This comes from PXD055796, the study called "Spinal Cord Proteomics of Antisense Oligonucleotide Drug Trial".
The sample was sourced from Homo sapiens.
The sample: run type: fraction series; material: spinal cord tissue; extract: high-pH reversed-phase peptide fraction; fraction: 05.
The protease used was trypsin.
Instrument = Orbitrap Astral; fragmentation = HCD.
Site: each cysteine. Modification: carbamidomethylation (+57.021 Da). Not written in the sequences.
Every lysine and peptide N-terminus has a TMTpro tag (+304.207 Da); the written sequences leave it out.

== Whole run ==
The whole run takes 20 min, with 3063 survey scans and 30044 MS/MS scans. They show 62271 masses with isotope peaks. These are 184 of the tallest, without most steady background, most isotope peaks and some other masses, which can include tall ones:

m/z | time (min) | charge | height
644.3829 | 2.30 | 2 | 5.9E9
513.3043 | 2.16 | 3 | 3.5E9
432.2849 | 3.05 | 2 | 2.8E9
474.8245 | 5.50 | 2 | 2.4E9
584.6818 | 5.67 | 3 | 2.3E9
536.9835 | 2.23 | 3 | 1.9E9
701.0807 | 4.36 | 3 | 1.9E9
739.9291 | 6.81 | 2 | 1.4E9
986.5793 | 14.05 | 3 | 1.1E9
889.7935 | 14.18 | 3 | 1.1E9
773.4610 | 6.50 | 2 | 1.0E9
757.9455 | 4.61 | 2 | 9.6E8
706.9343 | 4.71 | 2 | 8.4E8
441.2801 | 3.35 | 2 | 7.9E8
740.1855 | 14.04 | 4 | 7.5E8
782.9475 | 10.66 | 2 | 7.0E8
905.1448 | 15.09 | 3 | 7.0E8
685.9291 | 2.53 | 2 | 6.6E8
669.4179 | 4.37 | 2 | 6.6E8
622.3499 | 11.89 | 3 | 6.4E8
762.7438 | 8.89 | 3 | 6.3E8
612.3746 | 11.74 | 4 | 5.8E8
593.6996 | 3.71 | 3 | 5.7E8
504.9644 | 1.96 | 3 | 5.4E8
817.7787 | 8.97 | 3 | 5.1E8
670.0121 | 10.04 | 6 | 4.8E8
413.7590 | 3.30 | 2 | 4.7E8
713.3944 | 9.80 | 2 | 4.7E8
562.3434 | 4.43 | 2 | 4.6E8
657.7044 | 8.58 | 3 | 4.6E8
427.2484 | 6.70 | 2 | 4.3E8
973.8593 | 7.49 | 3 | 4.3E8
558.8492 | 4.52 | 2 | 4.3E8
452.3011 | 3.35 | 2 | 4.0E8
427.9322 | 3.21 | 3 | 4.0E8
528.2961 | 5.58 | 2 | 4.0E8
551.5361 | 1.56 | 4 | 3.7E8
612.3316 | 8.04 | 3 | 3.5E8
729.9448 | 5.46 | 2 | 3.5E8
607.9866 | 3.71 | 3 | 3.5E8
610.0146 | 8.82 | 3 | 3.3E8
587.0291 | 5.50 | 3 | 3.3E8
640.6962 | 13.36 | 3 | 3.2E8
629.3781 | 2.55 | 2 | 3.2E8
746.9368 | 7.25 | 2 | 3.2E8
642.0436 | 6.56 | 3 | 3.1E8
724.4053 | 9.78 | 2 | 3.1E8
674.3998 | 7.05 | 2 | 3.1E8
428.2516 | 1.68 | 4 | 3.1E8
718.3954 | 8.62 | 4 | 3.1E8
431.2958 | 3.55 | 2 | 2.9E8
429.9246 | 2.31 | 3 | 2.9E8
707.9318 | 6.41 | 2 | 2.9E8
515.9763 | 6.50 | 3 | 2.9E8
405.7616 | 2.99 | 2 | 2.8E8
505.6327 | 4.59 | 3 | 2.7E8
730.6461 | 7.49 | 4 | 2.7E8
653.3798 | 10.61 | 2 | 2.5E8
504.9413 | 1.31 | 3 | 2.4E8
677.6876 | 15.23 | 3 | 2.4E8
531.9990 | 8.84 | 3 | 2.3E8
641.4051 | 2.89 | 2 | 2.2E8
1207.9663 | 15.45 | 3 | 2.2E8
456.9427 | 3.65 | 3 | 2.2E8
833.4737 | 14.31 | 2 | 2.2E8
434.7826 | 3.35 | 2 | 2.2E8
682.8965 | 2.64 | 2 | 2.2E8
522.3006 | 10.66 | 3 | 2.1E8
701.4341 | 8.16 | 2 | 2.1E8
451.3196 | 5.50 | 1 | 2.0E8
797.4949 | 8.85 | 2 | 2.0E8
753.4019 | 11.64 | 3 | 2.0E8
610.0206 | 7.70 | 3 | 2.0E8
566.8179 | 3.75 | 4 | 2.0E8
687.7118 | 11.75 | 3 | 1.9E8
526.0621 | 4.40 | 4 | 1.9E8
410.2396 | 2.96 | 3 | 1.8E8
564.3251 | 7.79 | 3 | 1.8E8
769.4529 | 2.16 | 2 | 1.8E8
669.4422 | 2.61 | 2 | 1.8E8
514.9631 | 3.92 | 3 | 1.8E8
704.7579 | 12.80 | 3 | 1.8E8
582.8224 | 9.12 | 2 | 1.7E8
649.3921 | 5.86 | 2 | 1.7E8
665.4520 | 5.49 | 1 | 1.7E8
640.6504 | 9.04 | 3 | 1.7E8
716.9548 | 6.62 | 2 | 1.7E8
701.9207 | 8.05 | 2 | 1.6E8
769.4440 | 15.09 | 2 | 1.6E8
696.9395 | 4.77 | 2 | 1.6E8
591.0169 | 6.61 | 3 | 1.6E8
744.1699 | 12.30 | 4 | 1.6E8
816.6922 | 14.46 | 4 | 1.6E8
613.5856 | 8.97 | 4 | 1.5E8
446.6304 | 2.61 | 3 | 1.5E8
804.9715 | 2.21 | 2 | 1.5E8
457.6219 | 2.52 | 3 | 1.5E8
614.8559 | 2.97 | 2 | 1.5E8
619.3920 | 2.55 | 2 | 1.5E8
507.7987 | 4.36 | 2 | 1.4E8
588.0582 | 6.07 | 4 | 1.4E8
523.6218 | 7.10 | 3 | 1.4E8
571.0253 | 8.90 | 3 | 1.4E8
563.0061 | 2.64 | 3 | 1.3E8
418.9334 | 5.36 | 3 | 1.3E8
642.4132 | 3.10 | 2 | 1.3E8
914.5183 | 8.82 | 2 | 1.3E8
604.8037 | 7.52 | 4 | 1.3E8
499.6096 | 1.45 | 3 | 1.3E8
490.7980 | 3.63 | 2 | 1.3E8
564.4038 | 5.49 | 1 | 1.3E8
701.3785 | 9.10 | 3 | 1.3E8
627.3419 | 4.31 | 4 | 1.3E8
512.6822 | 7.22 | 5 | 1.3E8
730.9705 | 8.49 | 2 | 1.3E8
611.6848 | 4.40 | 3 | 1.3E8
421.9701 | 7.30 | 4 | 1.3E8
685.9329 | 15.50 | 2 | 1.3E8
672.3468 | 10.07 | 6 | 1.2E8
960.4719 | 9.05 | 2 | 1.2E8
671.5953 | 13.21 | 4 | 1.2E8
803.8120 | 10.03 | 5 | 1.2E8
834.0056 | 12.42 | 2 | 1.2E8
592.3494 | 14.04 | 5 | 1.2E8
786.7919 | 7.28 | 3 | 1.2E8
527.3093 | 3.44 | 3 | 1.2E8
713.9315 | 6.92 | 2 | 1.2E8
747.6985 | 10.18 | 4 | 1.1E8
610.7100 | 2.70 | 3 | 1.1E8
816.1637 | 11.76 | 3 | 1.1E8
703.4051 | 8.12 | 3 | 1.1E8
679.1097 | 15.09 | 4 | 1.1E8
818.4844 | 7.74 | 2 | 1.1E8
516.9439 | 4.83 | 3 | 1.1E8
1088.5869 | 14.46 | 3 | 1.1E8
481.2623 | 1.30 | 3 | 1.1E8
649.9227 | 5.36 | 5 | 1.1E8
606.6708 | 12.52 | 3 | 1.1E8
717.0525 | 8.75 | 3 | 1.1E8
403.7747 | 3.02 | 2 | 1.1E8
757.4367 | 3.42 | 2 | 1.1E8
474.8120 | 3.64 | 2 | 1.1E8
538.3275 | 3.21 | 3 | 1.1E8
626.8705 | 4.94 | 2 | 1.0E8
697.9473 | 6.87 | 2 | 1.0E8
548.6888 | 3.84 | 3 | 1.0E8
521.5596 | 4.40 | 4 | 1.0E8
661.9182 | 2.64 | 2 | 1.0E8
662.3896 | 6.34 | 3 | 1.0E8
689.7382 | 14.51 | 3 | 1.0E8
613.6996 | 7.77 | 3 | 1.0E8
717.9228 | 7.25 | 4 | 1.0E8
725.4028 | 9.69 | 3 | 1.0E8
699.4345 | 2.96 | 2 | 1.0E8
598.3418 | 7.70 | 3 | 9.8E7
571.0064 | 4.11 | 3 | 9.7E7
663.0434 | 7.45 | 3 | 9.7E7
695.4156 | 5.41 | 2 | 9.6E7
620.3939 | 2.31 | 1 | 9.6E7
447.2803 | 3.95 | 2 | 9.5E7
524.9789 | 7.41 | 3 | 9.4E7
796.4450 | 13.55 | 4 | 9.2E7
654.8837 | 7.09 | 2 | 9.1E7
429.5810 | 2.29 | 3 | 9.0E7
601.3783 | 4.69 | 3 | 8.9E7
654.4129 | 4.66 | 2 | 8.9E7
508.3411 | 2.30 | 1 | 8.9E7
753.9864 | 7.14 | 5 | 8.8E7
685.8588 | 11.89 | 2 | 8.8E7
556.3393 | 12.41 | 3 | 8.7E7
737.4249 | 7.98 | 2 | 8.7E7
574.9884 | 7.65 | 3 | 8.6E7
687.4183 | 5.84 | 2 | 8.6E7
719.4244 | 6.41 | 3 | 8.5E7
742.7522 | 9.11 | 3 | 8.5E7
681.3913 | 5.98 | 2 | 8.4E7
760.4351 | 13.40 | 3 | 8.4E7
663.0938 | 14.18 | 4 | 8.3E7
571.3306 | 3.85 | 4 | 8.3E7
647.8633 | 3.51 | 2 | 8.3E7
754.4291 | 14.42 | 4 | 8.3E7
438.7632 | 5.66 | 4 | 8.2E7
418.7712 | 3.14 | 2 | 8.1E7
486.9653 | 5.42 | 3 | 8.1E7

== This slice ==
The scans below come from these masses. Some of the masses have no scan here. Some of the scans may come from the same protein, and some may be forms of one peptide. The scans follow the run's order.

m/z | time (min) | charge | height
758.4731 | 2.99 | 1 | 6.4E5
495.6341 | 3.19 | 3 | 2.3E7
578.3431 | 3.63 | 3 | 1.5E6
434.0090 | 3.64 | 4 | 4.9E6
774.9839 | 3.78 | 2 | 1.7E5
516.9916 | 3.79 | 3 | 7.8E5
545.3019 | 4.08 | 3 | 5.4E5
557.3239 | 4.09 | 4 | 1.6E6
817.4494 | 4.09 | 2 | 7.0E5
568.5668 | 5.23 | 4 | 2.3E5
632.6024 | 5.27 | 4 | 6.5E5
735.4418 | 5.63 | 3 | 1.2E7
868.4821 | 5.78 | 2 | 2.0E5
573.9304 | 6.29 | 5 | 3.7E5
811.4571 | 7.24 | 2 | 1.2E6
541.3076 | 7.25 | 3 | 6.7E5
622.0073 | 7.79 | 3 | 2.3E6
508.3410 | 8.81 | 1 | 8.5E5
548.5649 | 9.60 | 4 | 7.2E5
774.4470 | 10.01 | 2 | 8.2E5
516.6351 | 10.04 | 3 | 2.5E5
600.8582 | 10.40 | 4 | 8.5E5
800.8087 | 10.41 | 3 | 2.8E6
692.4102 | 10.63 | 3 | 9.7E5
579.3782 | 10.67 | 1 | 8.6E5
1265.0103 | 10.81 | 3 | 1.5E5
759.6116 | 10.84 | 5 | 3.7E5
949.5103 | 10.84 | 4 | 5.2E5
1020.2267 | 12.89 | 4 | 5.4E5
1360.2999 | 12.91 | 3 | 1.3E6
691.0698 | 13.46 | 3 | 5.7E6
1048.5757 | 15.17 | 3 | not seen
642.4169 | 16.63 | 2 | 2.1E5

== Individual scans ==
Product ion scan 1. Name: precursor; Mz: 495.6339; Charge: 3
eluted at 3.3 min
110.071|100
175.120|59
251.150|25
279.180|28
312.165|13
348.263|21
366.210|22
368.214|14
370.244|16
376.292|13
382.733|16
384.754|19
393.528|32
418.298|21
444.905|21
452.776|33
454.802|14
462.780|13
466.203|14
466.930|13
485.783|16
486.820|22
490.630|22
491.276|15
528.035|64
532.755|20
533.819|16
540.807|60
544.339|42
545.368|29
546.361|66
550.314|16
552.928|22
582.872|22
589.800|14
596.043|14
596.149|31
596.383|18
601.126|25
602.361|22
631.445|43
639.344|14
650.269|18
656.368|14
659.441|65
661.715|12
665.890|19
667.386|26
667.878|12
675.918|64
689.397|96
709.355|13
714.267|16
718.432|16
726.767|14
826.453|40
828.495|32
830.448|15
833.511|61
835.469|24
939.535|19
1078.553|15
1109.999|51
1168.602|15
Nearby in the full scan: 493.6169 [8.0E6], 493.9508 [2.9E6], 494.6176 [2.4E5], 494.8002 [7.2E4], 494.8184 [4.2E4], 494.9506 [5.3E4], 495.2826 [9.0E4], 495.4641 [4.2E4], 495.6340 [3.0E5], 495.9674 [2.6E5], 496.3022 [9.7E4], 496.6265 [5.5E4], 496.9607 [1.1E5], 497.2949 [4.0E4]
First choice: IQLHSSQVLR
Assignment confidence: 0.99
From: Catenin delta-2 (CTNND2, Q9UQB3)
Ions assigned:
m/z 110.071: imm H
m/z 175.120: y1
m/z 370.244: y3-17
m/z 418.298: b1
m/z 485.783: b6^2
m/z 540.807: b7-18^2
m/z 546.361: b2
m/z 602.361: y5
m/z 631.445: a3
m/z 659.441: b3
m/z 689.397: y6
m/z 826.453: y7
m/z 939.535: y8

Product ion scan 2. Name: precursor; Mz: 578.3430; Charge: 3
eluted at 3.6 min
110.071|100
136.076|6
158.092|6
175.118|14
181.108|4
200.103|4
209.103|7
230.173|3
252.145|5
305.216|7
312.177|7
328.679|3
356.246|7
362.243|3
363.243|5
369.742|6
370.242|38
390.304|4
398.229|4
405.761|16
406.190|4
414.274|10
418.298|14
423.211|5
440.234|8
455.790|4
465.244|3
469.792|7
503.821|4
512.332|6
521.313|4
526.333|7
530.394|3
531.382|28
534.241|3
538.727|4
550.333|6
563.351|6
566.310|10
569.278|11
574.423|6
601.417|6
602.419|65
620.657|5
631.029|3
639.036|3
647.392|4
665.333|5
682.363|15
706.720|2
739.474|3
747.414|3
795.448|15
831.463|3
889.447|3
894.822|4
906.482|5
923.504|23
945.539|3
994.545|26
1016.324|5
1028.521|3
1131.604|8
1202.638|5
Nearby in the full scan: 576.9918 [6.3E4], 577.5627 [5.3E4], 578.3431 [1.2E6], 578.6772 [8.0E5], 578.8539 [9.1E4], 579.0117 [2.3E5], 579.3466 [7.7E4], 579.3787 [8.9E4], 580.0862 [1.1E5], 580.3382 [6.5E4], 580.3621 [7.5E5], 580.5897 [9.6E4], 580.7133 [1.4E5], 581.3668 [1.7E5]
First choice: IIAHAQLLEQHR
Assignment confidence: 0.99
From: Multifunctional protein CAD (CAD, P27708)
Ions assigned:
m/z 110.071: imm H
m/z 158.092: y1-17
m/z 175.118: y1
m/z 181.108: internal AH-28
m/z 200.103: internal AQ
m/z 209.103: internal AH
m/z 305.216: tag ion
m/z 312.177: y2
m/z 370.242: b4^2
m/z 390.304: a1
m/z 398.229: y6^2
m/z 405.761: b5^2
m/z 418.298: b1
m/z 423.211: y3-17
m/z 440.234: y3
m/z 469.792: b6^2
m/z 526.333: b7^2
m/z 531.382: b2
m/z 566.310: y9^2
m/z 569.278: y4
m/z 574.423: a3
m/z 602.419: b3
m/z 647.392: b9^2
m/z 665.333: y5-17
m/z 682.363: y5
m/z 739.474: b4
m/z 795.448: y6
m/z 906.482: y7-17
m/z 923.504: y7
m/z 994.545: y8
m/z 1131.604: y9
m/z 1202.638: y10

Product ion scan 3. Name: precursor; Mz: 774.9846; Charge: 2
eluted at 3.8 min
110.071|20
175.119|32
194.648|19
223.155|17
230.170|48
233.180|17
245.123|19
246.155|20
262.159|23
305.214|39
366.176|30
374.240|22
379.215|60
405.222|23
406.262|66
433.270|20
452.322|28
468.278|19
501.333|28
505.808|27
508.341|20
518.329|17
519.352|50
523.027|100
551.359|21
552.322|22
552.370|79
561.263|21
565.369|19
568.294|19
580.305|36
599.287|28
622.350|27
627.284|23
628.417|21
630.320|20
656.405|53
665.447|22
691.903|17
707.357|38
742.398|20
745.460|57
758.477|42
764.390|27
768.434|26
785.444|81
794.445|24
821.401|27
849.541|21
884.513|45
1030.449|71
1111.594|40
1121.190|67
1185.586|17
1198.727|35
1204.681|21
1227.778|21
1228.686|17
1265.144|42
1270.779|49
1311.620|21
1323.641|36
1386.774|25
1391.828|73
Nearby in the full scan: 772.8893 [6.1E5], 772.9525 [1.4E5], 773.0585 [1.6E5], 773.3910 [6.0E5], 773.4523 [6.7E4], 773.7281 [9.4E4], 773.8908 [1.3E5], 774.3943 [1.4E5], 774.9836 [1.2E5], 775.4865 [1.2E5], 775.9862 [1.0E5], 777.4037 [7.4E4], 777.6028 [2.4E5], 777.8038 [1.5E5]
First choice: TLHEVITK
Assignment confidence: 0.98
From: Catenin delta-2 (CTNND2, Q9UQB3)
Ions assigned:
m/z 110.071: imm H
m/z 305.214: tag ion
m/z 366.176: internal HEV
m/z 406.262: b1
m/z 501.333: b2-18
m/z 519.352: b2
m/z 552.370: y2
m/z 628.417: a3
m/z 656.405: b3
m/z 665.447: y3
m/z 785.444: b4
m/z 884.513: b5

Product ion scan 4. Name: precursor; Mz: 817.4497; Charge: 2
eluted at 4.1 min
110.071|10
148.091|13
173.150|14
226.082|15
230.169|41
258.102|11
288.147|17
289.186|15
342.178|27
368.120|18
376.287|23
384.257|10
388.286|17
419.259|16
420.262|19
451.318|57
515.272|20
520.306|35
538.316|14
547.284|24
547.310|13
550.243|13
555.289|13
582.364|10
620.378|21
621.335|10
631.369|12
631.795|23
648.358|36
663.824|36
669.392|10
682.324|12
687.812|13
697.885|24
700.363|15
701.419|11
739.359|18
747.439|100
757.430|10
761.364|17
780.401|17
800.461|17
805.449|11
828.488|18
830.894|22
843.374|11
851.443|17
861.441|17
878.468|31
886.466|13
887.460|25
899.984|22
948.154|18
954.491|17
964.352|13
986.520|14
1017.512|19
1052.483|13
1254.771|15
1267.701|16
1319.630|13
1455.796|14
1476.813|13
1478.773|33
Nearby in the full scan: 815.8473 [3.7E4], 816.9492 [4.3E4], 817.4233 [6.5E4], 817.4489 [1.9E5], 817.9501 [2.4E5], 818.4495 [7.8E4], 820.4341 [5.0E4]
First choice: TNQVMSSMK
Assignment confidence: 0.98
From: RUN and FYVE domain-containing protein 1 (RUFY1, Q96T51)
Ions assigned:
m/z 342.178: internal NQV
m/z 451.318: y1
m/z 520.306: b2
m/z 582.364: y2
m/z 620.378: a3
m/z 648.358: b3
m/z 669.392: y3
m/z 747.439: b4
m/z 861.441: b5-17
m/z 878.468: b5
m/z 887.460: y5
m/z 986.520: y6

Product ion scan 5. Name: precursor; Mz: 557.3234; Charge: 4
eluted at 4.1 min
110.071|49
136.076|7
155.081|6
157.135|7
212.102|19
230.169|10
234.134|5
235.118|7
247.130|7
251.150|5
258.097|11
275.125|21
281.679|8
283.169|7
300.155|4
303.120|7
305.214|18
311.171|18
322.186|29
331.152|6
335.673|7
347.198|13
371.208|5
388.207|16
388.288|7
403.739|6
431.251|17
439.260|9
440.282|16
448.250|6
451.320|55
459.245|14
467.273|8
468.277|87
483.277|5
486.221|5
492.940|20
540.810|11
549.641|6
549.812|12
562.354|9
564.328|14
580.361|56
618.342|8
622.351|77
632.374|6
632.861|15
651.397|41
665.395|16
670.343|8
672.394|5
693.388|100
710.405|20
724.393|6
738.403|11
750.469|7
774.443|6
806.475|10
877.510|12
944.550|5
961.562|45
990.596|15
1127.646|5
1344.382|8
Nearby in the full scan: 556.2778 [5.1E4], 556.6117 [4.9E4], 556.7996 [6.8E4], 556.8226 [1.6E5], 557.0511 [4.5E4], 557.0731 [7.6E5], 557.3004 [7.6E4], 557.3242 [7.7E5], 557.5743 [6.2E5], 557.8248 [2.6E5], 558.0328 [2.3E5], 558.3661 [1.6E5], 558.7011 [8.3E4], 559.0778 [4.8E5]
First choice: none found

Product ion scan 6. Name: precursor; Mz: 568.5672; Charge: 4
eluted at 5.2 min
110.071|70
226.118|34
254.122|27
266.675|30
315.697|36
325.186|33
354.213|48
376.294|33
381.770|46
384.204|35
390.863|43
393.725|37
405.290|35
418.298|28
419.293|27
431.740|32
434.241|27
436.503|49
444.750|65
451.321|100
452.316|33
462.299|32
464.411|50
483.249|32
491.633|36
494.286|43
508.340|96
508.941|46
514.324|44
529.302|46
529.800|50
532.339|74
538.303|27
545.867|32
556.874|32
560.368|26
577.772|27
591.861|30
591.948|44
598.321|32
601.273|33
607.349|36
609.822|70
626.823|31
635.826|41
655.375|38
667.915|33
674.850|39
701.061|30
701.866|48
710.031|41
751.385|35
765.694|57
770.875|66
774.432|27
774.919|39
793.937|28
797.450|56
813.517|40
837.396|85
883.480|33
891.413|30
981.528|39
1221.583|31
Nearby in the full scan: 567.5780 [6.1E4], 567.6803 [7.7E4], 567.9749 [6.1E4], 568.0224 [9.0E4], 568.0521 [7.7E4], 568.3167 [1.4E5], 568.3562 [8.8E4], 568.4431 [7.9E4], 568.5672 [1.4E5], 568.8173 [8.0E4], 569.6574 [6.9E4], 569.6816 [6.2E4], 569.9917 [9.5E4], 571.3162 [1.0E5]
First choice: VQSGQTVALVGNSGCGK as its M+1 isotope
Assignment confidence: 0.55
Also possible: anything else, probability 0.45
From: ATP-dependent translocase ABCB1 (ABCB1, P08183), if the peptide is right
Ions assigned:
m/z 376.294: a1
m/z 451.321: y1
m/z 483.249: y7-18^2
m/z 508.340: y2
m/z 514.324: b2-18
m/z 532.339: b2
m/z 598.321: y9^2

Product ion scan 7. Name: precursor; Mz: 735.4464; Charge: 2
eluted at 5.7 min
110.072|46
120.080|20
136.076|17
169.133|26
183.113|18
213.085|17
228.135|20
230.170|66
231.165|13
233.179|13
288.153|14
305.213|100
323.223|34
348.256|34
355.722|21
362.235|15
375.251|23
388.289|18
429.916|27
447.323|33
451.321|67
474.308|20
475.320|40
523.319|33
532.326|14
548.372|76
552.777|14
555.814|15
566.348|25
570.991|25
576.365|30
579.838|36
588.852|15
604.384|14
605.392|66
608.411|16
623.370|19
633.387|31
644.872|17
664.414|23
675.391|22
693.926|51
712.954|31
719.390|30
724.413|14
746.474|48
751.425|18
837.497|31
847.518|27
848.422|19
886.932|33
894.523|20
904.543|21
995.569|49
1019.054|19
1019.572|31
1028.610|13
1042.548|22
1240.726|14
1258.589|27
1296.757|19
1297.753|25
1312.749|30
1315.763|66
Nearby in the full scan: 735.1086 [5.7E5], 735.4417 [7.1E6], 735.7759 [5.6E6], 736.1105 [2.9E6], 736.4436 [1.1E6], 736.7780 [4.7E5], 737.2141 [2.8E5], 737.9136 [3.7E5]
First choice: GLTGLTGDK
Assignment confidence: 0.99
From: Collagen alpha-1(XVI) chain (COL16A1, Q07092)
Ions assigned:
m/z 305.213: tag ion
m/z 362.235: b1
m/z 447.323: a2
m/z 451.321: y1
m/z 475.320: b2
m/z 548.372: a3
m/z 566.348: y2
m/z 576.365: b3
m/z 605.392: a4
m/z 623.370: y3
m/z 633.387: b4
m/z 724.413: y4
m/z 746.474: b5
m/z 837.497: y5
m/z 847.518: b6
m/z 894.523: y6
m/z 904.543: b7
m/z 995.569: y7
m/z 1019.572: b8

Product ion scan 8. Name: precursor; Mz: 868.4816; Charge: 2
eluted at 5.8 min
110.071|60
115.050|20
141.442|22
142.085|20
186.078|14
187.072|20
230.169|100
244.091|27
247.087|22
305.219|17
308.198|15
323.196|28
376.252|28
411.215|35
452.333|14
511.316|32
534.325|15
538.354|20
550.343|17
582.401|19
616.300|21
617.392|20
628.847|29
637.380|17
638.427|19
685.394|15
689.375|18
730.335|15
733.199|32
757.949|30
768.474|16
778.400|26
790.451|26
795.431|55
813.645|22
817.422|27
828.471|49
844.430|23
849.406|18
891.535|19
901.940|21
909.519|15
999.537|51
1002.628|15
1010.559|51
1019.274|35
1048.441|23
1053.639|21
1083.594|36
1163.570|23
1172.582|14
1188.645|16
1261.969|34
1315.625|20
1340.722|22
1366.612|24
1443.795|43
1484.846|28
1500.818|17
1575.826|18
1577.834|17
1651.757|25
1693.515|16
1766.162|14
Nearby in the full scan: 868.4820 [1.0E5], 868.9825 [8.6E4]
First choice: SFQQLTM(ox)EK
Assignment confidence: 0.60
Also possible: anything else, probability 0.40
From: Transforming acidic coiled-coil-containing protein 1 (TACC1, O75410), if the peptide is right
Ions assigned:
m/z 511.316: a2
m/z 778.400: b4-17
m/z 795.431: b4

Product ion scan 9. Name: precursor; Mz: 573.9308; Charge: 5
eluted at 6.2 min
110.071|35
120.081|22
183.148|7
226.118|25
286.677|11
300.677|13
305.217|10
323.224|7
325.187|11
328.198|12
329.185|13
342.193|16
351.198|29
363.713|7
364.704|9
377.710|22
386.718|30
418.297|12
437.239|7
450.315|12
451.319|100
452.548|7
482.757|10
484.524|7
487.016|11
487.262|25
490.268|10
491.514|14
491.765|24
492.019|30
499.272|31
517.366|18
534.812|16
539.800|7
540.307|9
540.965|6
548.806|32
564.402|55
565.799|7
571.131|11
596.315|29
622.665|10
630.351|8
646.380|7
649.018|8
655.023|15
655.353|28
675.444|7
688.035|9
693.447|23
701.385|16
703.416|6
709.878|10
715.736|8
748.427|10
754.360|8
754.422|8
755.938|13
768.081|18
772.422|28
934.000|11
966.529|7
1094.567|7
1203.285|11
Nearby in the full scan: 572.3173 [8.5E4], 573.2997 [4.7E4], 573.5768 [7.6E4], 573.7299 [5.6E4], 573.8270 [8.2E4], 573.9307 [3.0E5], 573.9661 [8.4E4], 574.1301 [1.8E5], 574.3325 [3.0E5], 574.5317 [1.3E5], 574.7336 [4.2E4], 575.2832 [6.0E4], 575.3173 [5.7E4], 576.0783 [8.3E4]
First choice: ASHTAPQVLFSHREPPLELK
Assignment confidence: 0.99
From: Actin-related protein 2/3 complex subunit 2 (ARPC2, O15144)
Ions assigned:
m/z 110.071: imm H
m/z 120.081: imm F
m/z 226.118: internal PQ
m/z 300.677: b3^2
m/z 325.187: internal PQV
m/z 342.193: b4-18^2
m/z 351.198: b4^2
m/z 377.710: b5-18^2
m/z 386.718: b5^2
m/z 437.239: internal EPPL
m/z 451.319: y1
m/z 490.268: b7-18^2
m/z 499.272: b7^2
m/z 539.800: b8-18^2
m/z 540.307: b8-18^2 isotope
m/z 548.806: b8^2
m/z 564.402: y2
m/z 622.665: b14^3
m/z 655.023: b15^3
m/z 655.353: b15^3 isotope
m/z 675.444: y3-18
m/z 693.447: y3
m/z 701.385: b4
m/z 703.416: y9-17^2
m/z 754.422: b5-18
m/z 768.081: b18^3
m/z 772.422: b5

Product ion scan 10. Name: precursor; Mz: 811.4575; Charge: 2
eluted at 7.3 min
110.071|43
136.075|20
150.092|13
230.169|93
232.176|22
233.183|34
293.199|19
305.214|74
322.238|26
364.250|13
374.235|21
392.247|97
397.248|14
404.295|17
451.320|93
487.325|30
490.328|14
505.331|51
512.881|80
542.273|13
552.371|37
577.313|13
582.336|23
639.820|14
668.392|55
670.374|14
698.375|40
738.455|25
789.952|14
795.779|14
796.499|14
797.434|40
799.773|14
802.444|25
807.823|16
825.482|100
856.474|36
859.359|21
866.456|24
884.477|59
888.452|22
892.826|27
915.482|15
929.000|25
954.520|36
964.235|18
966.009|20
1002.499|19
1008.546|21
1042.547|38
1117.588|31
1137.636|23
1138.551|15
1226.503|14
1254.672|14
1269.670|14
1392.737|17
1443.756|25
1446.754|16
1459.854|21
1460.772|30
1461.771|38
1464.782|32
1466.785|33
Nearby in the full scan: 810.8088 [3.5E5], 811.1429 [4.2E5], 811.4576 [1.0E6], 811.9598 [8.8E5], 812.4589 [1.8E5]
First choice: SLYESWTK
Assignment confidence: 0.99
From: Putative N-acetylated-alpha-linked acidic dipeptidase (FOLH1B, Q9HBA9) (or a close relative)
Ions assigned:
m/z 136.075: imm Y
m/z 305.214: tag ion
m/z 364.250: a1
m/z 392.247: b1
m/z 451.320: y1
m/z 487.325: b2-18
m/z 505.331: b2
m/z 552.371: y2
m/z 668.392: b3
m/z 738.455: y3
m/z 797.434: b4
m/z 802.444: parent-18^2
m/z 825.482: y4
m/z 856.474: a5
m/z 866.456: b5-18
m/z 884.477: b5
m/z 954.520: y5
m/z 1117.588: y6

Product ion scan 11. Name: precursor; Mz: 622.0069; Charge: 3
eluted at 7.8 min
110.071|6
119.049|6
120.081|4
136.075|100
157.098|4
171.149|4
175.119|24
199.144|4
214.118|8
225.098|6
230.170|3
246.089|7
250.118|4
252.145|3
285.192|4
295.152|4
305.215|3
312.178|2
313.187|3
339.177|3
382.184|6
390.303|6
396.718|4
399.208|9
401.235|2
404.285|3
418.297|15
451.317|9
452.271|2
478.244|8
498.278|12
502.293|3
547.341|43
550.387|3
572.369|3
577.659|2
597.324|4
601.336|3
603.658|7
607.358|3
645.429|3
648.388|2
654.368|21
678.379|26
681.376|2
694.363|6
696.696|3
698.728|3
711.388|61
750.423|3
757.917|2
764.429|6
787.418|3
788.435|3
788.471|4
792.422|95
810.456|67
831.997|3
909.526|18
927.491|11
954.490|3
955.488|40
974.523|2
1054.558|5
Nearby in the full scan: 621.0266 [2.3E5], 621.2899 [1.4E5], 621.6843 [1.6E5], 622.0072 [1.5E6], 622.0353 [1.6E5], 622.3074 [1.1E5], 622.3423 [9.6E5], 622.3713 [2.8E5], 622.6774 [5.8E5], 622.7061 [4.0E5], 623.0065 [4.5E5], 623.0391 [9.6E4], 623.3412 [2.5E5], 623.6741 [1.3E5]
First choice: LEMNYVVGGVVSHR
Assignment confidence: 0.99
From: Fibulin-1 (FBLN1, P23142)
Ions assigned:
m/z 110.071: imm H
m/z 136.075: imm Y
m/z 157.098: internal VG
m/z 171.149: internal VV-28
m/z 175.119: y1
m/z 199.144: internal VV
m/z 214.118: internal VGG
m/z 225.098: internal SH
m/z 246.089: internal MN
m/z 295.152: y2-17
m/z 305.215: tag ion
m/z 312.178: y2
m/z 313.187: internal VVGG
m/z 382.184: y3-17
m/z 390.303: a1
m/z 399.208: y3
m/z 418.297: b1
m/z 498.278: y4
m/z 547.341: b2
m/z 654.368: y6
m/z 678.379: b3
m/z 694.363: y7-17
m/z 711.388: y7
m/z 764.429: a4
m/z 792.422: b4
m/z 810.456: y8
m/z 909.526: y9
m/z 927.491: a5
m/z 955.488: b5
m/z 1054.558: b6

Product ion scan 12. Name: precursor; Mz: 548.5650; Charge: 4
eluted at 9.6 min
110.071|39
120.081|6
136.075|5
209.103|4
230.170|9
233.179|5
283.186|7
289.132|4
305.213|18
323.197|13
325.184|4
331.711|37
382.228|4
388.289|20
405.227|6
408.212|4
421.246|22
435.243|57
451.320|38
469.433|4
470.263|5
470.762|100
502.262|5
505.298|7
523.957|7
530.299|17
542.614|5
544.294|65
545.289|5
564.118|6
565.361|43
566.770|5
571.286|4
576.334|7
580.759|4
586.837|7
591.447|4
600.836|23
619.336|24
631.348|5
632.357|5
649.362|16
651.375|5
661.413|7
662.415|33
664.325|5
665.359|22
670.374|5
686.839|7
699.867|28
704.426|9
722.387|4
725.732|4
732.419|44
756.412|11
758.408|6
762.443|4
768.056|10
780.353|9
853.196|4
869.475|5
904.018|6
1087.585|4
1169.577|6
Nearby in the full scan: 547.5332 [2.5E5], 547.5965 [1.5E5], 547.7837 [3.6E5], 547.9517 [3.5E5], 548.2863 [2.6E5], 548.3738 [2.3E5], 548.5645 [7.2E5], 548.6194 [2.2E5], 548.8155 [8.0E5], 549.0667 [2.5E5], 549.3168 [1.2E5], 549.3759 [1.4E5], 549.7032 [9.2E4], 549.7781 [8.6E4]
First choice: EANIHAFIESLPNK
Assignment confidence: 0.99
From: ATP-dependent translocase ABCB1 (ABCB1, P08183)
Ions assigned:
m/z 110.071: imm H
m/z 120.081: imm F
m/z 209.103: internal HA
m/z 283.186: y2^2
m/z 305.213: tag ion
m/z 323.197: y3-17^2
m/z 325.184: internal LPN
m/z 331.711: y3^2
m/z 435.243: b5^2
m/z 451.320: y1
m/z 470.762: b6^2
m/z 505.298: b2
m/z 544.294: b7^2
m/z 565.361: y2
m/z 600.836: b8^2
m/z 619.336: b3
m/z 662.415: y3
m/z 665.359: b9^2
m/z 699.867: b10-18^2
m/z 704.426: a4
m/z 732.419: b4
m/z 756.412: b11-18^2
m/z 869.475: b5
m/z 1087.585: b7

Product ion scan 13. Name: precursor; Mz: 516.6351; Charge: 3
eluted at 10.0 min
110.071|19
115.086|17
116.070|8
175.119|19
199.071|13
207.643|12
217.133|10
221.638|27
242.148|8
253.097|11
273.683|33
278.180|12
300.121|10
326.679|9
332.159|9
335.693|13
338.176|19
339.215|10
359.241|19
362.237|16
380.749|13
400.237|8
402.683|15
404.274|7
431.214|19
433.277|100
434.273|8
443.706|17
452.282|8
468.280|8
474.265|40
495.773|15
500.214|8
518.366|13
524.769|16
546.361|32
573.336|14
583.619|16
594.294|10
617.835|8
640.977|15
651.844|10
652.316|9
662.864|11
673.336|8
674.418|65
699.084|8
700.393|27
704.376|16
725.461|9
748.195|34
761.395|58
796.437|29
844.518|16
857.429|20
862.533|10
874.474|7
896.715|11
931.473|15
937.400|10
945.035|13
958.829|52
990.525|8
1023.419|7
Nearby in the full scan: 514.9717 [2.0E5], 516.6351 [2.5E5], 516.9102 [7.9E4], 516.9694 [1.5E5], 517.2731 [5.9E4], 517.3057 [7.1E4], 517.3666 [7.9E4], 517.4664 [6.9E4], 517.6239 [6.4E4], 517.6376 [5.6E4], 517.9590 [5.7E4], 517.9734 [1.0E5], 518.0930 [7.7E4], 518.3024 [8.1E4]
First choice: GALQLGMVDIAR
Assignment confidence: 0.99
From: Probable E3 ubiquitin-protein ligase HECTD4 (HECTD4, Q9Y4D8)
Ions assigned:
m/z 175.119: y1
m/z 359.241: y3
m/z 362.237: b1
m/z 433.277: b2
m/z 474.265: y4
m/z 518.366: a3
m/z 546.361: b3
m/z 573.336: y5
m/z 674.418: b4
m/z 704.376: y6
m/z 761.395: y7
m/z 844.518: b6
m/z 874.474: y8

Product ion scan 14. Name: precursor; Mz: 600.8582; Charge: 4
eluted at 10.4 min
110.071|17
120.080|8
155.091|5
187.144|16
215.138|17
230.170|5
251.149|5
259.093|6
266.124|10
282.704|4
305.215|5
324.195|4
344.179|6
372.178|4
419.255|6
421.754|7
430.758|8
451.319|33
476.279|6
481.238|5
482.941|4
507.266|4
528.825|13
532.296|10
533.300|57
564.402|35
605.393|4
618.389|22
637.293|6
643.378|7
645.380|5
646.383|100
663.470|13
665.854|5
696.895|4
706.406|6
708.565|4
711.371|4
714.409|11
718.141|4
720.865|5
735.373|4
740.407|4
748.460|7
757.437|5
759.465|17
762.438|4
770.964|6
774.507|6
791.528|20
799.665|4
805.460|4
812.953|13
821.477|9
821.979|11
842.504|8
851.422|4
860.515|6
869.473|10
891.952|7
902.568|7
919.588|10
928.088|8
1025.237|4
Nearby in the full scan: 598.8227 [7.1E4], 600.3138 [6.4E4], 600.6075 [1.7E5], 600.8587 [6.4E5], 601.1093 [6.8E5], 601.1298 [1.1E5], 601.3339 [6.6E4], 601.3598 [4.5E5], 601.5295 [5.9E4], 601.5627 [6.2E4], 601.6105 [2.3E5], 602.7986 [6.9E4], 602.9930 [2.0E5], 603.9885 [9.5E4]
First choice: NGGLITLEELHQQVLK
Assignment confidence: 0.99
From: Vacuolar-sorting protein SNF8 (SNF8, Q96H20)
Ions assigned:
m/z 110.071: imm H
m/z 187.144: internal IT-28
m/z 215.138: internal IT
m/z 251.149: internal LH
m/z 259.093: internal EE
m/z 266.124: internal HQ
m/z 282.704: y2^2
m/z 305.215: tag ion
m/z 344.179: internal TLE
m/z 372.178: internal LEE
m/z 419.255: b1
m/z 451.319: y1
m/z 476.279: b2
m/z 507.266: internal LHQQ
m/z 528.825: y6^2
m/z 533.300: b3
m/z 564.402: y2
m/z 618.389: a4
m/z 646.383: b4
m/z 663.470: y3
m/z 714.409: y9^2
m/z 759.465: b5
m/z 762.438: y10-17^2
m/z 774.507: y4-17
m/z 791.528: y4
m/z 821.477: y11^2
m/z 821.979: y11^2 isotope
m/z 842.504: b6-18
m/z 860.515: b6
m/z 869.473: b13^2
m/z 902.568: y5-17
m/z 919.588: y5

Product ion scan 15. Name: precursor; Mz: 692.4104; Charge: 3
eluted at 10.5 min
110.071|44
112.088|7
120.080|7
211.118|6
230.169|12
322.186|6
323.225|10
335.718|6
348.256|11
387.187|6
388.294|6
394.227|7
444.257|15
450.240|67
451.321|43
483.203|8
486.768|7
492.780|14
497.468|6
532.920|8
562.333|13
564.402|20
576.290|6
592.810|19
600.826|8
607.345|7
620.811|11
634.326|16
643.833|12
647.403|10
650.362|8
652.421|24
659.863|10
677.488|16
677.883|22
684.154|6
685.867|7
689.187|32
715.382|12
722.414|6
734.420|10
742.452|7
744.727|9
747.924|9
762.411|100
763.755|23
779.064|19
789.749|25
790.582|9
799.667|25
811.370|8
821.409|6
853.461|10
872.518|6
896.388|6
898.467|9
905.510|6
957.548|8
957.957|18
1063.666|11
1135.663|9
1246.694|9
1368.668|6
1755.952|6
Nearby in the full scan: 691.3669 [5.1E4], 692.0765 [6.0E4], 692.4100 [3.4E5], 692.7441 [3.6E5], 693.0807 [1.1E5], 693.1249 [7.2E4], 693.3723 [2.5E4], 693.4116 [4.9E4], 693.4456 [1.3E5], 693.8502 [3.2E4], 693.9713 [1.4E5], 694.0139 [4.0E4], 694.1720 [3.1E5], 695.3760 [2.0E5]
First choice: AWEAHLGDTLIIK
Assignment confidence: 0.99
From: Amphoterin-induced protein 1 (AMIGO1, Q86WK6)
Ions assigned:
m/z 110.071: imm H
m/z 322.186: internal AHL
m/z 348.256: a1
m/z 387.187: internal LGDT
m/z 450.240: b5^2
m/z 451.321: y1
m/z 562.333: b2
m/z 564.402: y2
m/z 592.810: b8^2
m/z 634.326: b9-18^2
m/z 677.488: y3
m/z 734.420: a4
m/z 762.411: b4
m/z 790.582: y4
m/z 1063.666: y7

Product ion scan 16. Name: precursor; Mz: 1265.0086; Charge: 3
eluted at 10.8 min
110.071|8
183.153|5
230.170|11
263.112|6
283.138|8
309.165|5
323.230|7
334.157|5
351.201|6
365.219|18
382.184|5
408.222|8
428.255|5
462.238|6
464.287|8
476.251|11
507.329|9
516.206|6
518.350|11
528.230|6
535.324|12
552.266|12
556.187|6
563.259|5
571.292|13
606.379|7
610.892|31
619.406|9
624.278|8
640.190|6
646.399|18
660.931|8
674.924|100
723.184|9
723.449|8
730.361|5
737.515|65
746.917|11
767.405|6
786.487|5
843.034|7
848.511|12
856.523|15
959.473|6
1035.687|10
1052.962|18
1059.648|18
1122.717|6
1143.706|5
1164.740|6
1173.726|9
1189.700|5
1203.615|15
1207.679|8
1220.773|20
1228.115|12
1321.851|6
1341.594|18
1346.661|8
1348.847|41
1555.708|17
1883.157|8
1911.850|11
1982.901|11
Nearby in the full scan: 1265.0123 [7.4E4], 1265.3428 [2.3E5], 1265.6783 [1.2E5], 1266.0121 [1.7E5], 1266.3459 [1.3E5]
First choice: KPSLSVQPGPIVAPEETLTLQCGSDAGYNR
Assignment confidence: 0.60
Also possible: anything else, probability 0.40
From: Leukocyte immunoglobulin-like receptor subfamily B member 1 (LILRB1, Q8NHL6), if the peptide is right
Ions assigned:
m/z 283.138: internal QPG
m/z 365.219: internal PGPI
m/z 464.287: internal PGPIV
m/z 535.324: internal PGPIVA
m/z 563.259: y5-17
m/z 610.892: b6^2
m/z 674.924: b7^2
m/z 723.449: b8^2
m/z 737.515: b1
m/z 848.511: b11-17^2
m/z 1220.773: b6
m/z 1341.594: y12
m/z 1348.847: b7
m/z 1555.708: y14
m/z 1883.157: b13

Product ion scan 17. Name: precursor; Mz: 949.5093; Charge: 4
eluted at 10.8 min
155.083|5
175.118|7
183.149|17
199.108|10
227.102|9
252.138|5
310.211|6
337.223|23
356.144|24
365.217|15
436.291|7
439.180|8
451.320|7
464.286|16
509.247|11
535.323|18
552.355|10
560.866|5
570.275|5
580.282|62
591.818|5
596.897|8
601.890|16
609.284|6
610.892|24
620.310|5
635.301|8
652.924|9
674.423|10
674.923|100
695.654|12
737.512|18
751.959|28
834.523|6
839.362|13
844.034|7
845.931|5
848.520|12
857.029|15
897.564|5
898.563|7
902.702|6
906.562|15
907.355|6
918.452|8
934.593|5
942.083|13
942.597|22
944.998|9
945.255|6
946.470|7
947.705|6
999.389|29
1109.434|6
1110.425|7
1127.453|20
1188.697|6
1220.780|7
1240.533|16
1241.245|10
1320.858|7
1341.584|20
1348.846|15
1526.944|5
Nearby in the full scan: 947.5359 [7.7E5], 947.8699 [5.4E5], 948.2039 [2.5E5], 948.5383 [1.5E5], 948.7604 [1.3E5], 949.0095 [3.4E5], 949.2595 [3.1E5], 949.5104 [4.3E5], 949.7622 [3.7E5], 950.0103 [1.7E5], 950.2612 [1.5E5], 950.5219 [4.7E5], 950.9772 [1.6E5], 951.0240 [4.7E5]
First choice: KPSLSVQPGPIVAPEETLTLQCGSDAGYNR as its M+2 isotope
Assignment confidence: 0.99
From: Leukocyte immunoglobulin-like receptor subfamily B member 1 (LILRB1, Q8NHL6)
Ions assigned:
m/z 155.083: internal PG
m/z 175.118: y1
m/z 199.108: internal PE-28
m/z 227.102: internal PE
m/z 310.211: internal PIV
m/z 356.144: internal PEE
m/z 365.217: internal PGPI
m/z 464.286: internal PGPIV
m/z 509.247: y4
m/z 535.323: internal PGPIVA
m/z 552.355: b5-18^2
m/z 570.275: internal PEETL
m/z 580.282: y5
m/z 601.890: b6-18^2
m/z 610.892: b6^2
m/z 674.923: b7^2
m/z 737.512: b1
m/z 751.959: b9^2
m/z 839.362: y8
m/z 848.520: b11-17^2
m/z 857.029: b11^2
m/z 897.564: b12-18^2
m/z 906.562: b12^2
m/z 942.083: b13^2
m/z 999.389: y9
m/z 1109.434: y10-18
m/z 1110.425: y10-17
m/z 1127.453: y10
m/z 1220.780: b6
m/z 1240.533: y11
m/z 1341.584: y12
m/z 1348.846: b7

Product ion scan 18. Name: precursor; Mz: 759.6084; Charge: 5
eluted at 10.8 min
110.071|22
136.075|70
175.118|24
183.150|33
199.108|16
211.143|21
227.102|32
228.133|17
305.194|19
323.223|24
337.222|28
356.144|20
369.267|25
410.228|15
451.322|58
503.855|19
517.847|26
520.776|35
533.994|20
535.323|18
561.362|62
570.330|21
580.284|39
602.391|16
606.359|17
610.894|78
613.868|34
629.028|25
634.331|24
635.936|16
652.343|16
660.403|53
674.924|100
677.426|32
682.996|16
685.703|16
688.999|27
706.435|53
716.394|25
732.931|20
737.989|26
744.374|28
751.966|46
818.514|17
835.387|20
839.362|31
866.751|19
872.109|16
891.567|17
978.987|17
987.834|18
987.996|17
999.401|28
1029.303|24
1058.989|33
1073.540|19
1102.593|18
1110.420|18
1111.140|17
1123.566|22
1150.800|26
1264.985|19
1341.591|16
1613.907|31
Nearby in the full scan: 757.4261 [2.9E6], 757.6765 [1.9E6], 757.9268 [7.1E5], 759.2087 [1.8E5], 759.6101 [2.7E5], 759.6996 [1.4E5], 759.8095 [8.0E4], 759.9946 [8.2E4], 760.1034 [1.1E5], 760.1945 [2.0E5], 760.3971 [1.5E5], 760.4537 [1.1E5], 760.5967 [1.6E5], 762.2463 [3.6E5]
First choice: KPSLSVQPGPIVAPEETLTLQCGSDAGYNR as its M+1 isotope
Assignment confidence: 0.90
From: Leukocyte immunoglobulin-like receptor subfamily B member 1 (LILRB1, Q8NHL6)
Ions assigned:
m/z 136.075: imm Y
m/z 175.118: y1
m/z 356.144: internal PEE
m/z 369.267: b1^2
m/z 517.847: b4^2
m/z 535.323: internal PGPIVA
m/z 561.362: b5^2
m/z 580.284: y5
m/z 602.391: b6-17^2
m/z 610.894: b6^2
m/z 674.924: b7^2
m/z 751.966: b9^2
m/z 839.362: y8
m/z 999.401: y9
m/z 1110.420: y10-17
m/z 1111.140: b16-17^2
m/z 1341.591: y12

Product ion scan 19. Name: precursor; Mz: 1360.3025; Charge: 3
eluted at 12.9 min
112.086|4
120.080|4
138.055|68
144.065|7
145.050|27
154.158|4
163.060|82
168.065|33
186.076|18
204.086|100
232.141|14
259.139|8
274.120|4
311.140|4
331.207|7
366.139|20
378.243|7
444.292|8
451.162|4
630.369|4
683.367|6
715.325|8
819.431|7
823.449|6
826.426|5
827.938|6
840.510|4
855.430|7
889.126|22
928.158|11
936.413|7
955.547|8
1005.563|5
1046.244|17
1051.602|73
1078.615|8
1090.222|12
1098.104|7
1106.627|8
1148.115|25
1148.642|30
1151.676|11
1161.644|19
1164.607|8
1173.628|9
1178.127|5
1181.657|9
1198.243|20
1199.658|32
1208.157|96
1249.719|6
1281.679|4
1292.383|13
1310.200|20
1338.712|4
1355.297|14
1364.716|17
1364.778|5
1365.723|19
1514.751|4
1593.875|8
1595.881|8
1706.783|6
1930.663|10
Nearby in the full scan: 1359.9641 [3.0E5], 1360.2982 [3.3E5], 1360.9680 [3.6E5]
First choice: N(HexNAc2Hex9)VTTVLNDPNPIWLVGR as its M+2 isotope
Assignment confidence: 0.90
From: Transmembrane protein 231 (TMEM231, Q9H6L2)
Ions assigned:
m/z 112.086: imm R-17
m/z 138.055: oxonium HexNAc fragment
m/z 144.065: oxonium HexNAc fragment
m/z 168.065: oxonium HexNAc-2H2O
m/z 186.076: oxonium HexNAc-H2O
m/z 204.086: oxonium HexNAc
m/z 232.141: y2
m/z 331.207: y3
m/z 366.139: oxonium HexHexNAc
m/z 444.292: y4
m/z 630.369: y5
m/z 840.510: y7
m/z 1051.602: y9
m/z 1106.627: Y0^2
m/z 1161.644: b8
m/z 1208.157: Y1^2
m/z 1593.875: y14

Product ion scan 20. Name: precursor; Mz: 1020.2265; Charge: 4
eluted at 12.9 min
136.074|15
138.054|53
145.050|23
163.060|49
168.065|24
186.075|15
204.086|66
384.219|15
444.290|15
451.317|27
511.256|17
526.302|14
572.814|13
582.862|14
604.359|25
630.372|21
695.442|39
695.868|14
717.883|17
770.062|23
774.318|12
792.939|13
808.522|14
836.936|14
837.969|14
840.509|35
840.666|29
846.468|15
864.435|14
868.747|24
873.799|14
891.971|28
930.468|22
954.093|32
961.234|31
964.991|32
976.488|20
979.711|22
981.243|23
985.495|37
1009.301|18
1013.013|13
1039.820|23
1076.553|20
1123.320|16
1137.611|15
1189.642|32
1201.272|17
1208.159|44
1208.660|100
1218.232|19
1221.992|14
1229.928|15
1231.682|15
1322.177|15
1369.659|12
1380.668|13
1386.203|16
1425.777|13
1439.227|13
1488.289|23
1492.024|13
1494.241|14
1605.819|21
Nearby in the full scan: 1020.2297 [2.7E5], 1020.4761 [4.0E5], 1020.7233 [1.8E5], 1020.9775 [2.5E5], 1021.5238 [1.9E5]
First choice: N(HexNAc2Hex9)VTTVLNDPNPIWLVGR as its M+1 isotope
Assignment confidence: 0.90
From: Transmembrane protein 231 (TMEM231, Q9H6L2)
Ions assigned:
m/z 138.054: oxonium HexNAc fragment
m/z 168.065: oxonium HexNAc-2H2O
m/z 186.075: oxonium HexNAc-H2O
m/z 204.086: oxonium HexNAc
m/z 444.290: y4
m/z 526.302: y9^2
m/z 630.372: y5
m/z 695.868: Y3^4
m/z 840.509: y7
m/z 1208.159: Y1^2
m/z 1208.660: Y1^2 isotope

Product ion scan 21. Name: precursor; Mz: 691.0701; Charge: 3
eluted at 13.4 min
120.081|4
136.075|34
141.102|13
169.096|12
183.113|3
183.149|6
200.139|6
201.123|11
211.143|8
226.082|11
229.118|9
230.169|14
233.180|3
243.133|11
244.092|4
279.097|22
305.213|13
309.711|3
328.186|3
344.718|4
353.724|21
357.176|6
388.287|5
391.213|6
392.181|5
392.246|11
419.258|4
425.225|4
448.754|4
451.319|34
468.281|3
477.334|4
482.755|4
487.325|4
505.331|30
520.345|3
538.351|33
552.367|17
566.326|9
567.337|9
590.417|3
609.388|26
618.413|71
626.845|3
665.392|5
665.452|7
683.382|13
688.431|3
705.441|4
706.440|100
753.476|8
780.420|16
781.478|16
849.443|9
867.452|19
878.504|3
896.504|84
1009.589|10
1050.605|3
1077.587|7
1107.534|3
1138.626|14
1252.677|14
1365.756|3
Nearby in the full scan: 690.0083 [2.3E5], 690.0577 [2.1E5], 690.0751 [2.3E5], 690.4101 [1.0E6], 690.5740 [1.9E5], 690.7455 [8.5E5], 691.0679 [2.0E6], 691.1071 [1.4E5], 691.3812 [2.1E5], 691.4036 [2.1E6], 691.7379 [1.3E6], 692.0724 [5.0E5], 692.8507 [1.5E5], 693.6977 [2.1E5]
First choice: SLLYDLENLPASK
Assignment confidence: 0.99
From: Actin-related protein 2/3 complex subunit 2 (ARPC2, O15144)
Ions assigned:
m/z 136.075: imm Y
m/z 141.102: internal PA-28
m/z 169.096: internal PA
m/z 183.149: internal LP-28
m/z 201.123: internal DL-28
m/z 211.143: internal LP
m/z 226.082: internal EN-18
m/z 229.118: internal DL
m/z 243.133: internal LE
m/z 244.092: internal EN
m/z 279.097: internal YD
m/z 305.213: tag ion
m/z 344.718: y4-18^2
m/z 353.724: y4^2
m/z 357.176: internal LEN
m/z 392.181: internal LYD
m/z 392.246: b1
m/z 451.319: y1
m/z 477.334: a2
m/z 505.331: b2
m/z 520.345: y2-18
m/z 538.351: y2
m/z 590.417: a3
m/z 609.388: y3
m/z 618.413: b3
m/z 688.431: y4-18
m/z 706.440: y4
m/z 753.476: a4
m/z 781.478: b4
m/z 896.504: b5
m/z 1009.589: b6
m/z 1138.626: b7
m/z 1252.677: b8
m/z 1365.756: b9

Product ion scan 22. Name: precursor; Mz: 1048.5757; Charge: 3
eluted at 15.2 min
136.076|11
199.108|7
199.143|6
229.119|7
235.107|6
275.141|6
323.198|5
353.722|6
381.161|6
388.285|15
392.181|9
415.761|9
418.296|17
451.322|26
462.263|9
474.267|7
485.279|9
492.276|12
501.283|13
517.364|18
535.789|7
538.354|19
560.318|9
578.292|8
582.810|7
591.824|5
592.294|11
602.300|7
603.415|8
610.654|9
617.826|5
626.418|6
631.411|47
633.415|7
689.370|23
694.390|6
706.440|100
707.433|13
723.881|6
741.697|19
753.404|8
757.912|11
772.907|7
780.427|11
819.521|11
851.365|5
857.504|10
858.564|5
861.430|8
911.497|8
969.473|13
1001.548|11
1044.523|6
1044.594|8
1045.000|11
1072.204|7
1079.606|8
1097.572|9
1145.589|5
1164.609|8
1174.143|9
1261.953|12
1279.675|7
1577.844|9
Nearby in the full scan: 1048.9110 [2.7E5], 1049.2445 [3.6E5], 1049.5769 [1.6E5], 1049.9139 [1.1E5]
Compared with scan 21, the neutral mass is about 1072.52 Da heavier. Recurring here: that scan's y1, y2, y4 and y4^2. Moved by the same mass: that scan's b2 to 1577.844 (b12 here).
First choice: LVNPESGYNVSLLYDLENLPASK
Assignment confidence: 0.99
From: Actin-related protein 2/3 complex subunit 2 (ARPC2, O15144)
Ions assigned:
m/z 136.076: imm Y
m/z 229.119: internal DL
m/z 353.722: y4^2
m/z 392.181: internal LYD
m/z 418.296: b1
m/z 451.322: y1
m/z 517.364: b2
m/z 538.354: y2
m/z 603.415: a3
m/z 631.411: b3
m/z 706.440: y4
m/z 819.521: y5
m/z 857.504: b5
m/z 1001.548: b7
m/z 1044.594: y7-18
m/z 1164.609: b8
m/z 1577.844: b12

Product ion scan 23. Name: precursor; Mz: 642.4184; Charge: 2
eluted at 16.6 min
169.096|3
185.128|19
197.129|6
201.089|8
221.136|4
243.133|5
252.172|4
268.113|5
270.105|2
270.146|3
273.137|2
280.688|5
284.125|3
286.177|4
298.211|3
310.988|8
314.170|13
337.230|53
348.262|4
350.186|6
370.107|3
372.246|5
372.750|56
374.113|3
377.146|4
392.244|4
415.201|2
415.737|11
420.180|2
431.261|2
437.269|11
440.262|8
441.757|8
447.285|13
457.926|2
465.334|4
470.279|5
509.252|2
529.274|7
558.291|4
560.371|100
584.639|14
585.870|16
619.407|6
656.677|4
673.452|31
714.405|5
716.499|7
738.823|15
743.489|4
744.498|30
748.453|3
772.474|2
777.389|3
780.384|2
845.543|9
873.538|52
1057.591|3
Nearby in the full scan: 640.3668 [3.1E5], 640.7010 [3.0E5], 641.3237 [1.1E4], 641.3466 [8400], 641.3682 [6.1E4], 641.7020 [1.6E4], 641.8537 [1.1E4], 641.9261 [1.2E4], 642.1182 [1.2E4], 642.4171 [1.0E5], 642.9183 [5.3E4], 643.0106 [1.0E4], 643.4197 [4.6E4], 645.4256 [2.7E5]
First choice: unidentified

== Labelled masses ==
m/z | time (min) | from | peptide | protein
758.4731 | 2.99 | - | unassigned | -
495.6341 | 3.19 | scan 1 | IQLHSSQVLR | CTNND2
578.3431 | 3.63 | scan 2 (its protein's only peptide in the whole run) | IIAHAQLLEQHR | CAD (rests on one peptide)
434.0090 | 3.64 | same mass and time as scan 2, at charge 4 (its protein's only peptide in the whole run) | IIAHAQLLEQHR | CAD (rests on one peptide)
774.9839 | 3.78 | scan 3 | TLHEVITK | CTNND2
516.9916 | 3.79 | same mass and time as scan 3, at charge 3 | TLHEVITK | CTNND2
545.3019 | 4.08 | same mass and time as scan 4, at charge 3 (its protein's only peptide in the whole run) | TNQVMSSMK | RUFY1 (rests on one peptide)
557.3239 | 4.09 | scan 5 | unassigned | -
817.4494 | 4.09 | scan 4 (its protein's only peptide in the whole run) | TNQVMSSMK | RUFY1 (rests on one peptide)
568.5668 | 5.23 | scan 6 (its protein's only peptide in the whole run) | VQSGQTVALVGNSGCGK as its M+1 isotope (uncertain) | ABCB1, if the peptide is right (rests on one peptide)
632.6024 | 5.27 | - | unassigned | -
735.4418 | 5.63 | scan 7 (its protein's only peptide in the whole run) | GLTGLTGDK | COL16A1 (rests on one peptide)
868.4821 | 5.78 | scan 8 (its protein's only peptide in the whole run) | SFQQLTM(ox)EK (uncertain) | TACC1, if the peptide is right (rests on one peptide)
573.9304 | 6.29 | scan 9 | ASHTAPQVLFSHREPPLELK | ARPC2
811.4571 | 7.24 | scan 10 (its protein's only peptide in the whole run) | SLYESWTK | FOLH1B (or a close relative) (rests on one peptide)
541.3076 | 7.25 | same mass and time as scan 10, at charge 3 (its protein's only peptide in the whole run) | SLYESWTK | FOLH1B (or a close relative) (rests on one peptide)
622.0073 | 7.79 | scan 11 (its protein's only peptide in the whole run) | LEMNYVVGGVVSHR | FBLN1 (rests on one peptide)
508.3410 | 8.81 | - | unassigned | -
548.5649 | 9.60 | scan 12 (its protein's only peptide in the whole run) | EANIHAFIESLPNK | ABCB1 (rests on one peptide)
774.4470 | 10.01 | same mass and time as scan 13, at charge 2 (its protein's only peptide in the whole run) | GALQLGMVDIAR | HECTD4 (rests on one peptide)
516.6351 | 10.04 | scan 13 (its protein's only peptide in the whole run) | GALQLGMVDIAR | HECTD4 (rests on one peptide)
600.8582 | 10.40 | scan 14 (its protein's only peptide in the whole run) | NGGLITLEELHQQVLK | SNF8 (rests on one peptide)
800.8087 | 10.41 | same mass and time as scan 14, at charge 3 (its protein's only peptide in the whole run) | NGGLITLEELHQQVLK | SNF8 (rests on one peptide)
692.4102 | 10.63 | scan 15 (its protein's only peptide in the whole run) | AWEAHLGDTLIIK | AMIGO1 (rests on one peptide)
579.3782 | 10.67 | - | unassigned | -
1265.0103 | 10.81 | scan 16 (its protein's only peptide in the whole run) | KPSLSVQPGPIVAPEETLTLQCGSDAGYNR (uncertain) | LILRB1, if the peptide is right (rests on one peptide)
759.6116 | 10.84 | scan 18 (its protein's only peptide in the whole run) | KPSLSVQPGPIVAPEETLTLQCGSDAGYNR as its M+1 isotope | LILRB1 (rests on one peptide)
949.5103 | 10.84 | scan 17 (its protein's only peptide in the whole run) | KPSLSVQPGPIVAPEETLTLQCGSDAGYNR as its M+2 isotope | LILRB1 (rests on one peptide)
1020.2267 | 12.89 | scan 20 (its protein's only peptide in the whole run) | N(HexNAc2Hex9)VTTVLNDPNPIWLVGR as its M+1 isotope | TMEM231 (rests on one peptide)
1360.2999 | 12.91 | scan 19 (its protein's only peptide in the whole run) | N(HexNAc2Hex9)VTTVLNDPNPIWLVGR as its M+2 isotope | TMEM231 (rests on one peptide)
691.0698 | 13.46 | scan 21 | SLLYDLENLPASK | ARPC2
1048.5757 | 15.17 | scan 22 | LVNPESGYNVSLLYDLENLPASK | ARPC2
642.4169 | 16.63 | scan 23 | unassigned | -

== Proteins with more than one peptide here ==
- Scans 1 and 3: 2 peptides of Catenin delta-2 (CTNND2, Q9UQB3). These scans cover residues 704-713 and 966-973 of its 1225 residues.
- Scans 9, 21 and 22: 3 peptides of Actin-related protein 2/3 complex subunit 2 (ARPC2, O15144). These scans cover residues 84-106 and 191-210 of its 300 residues.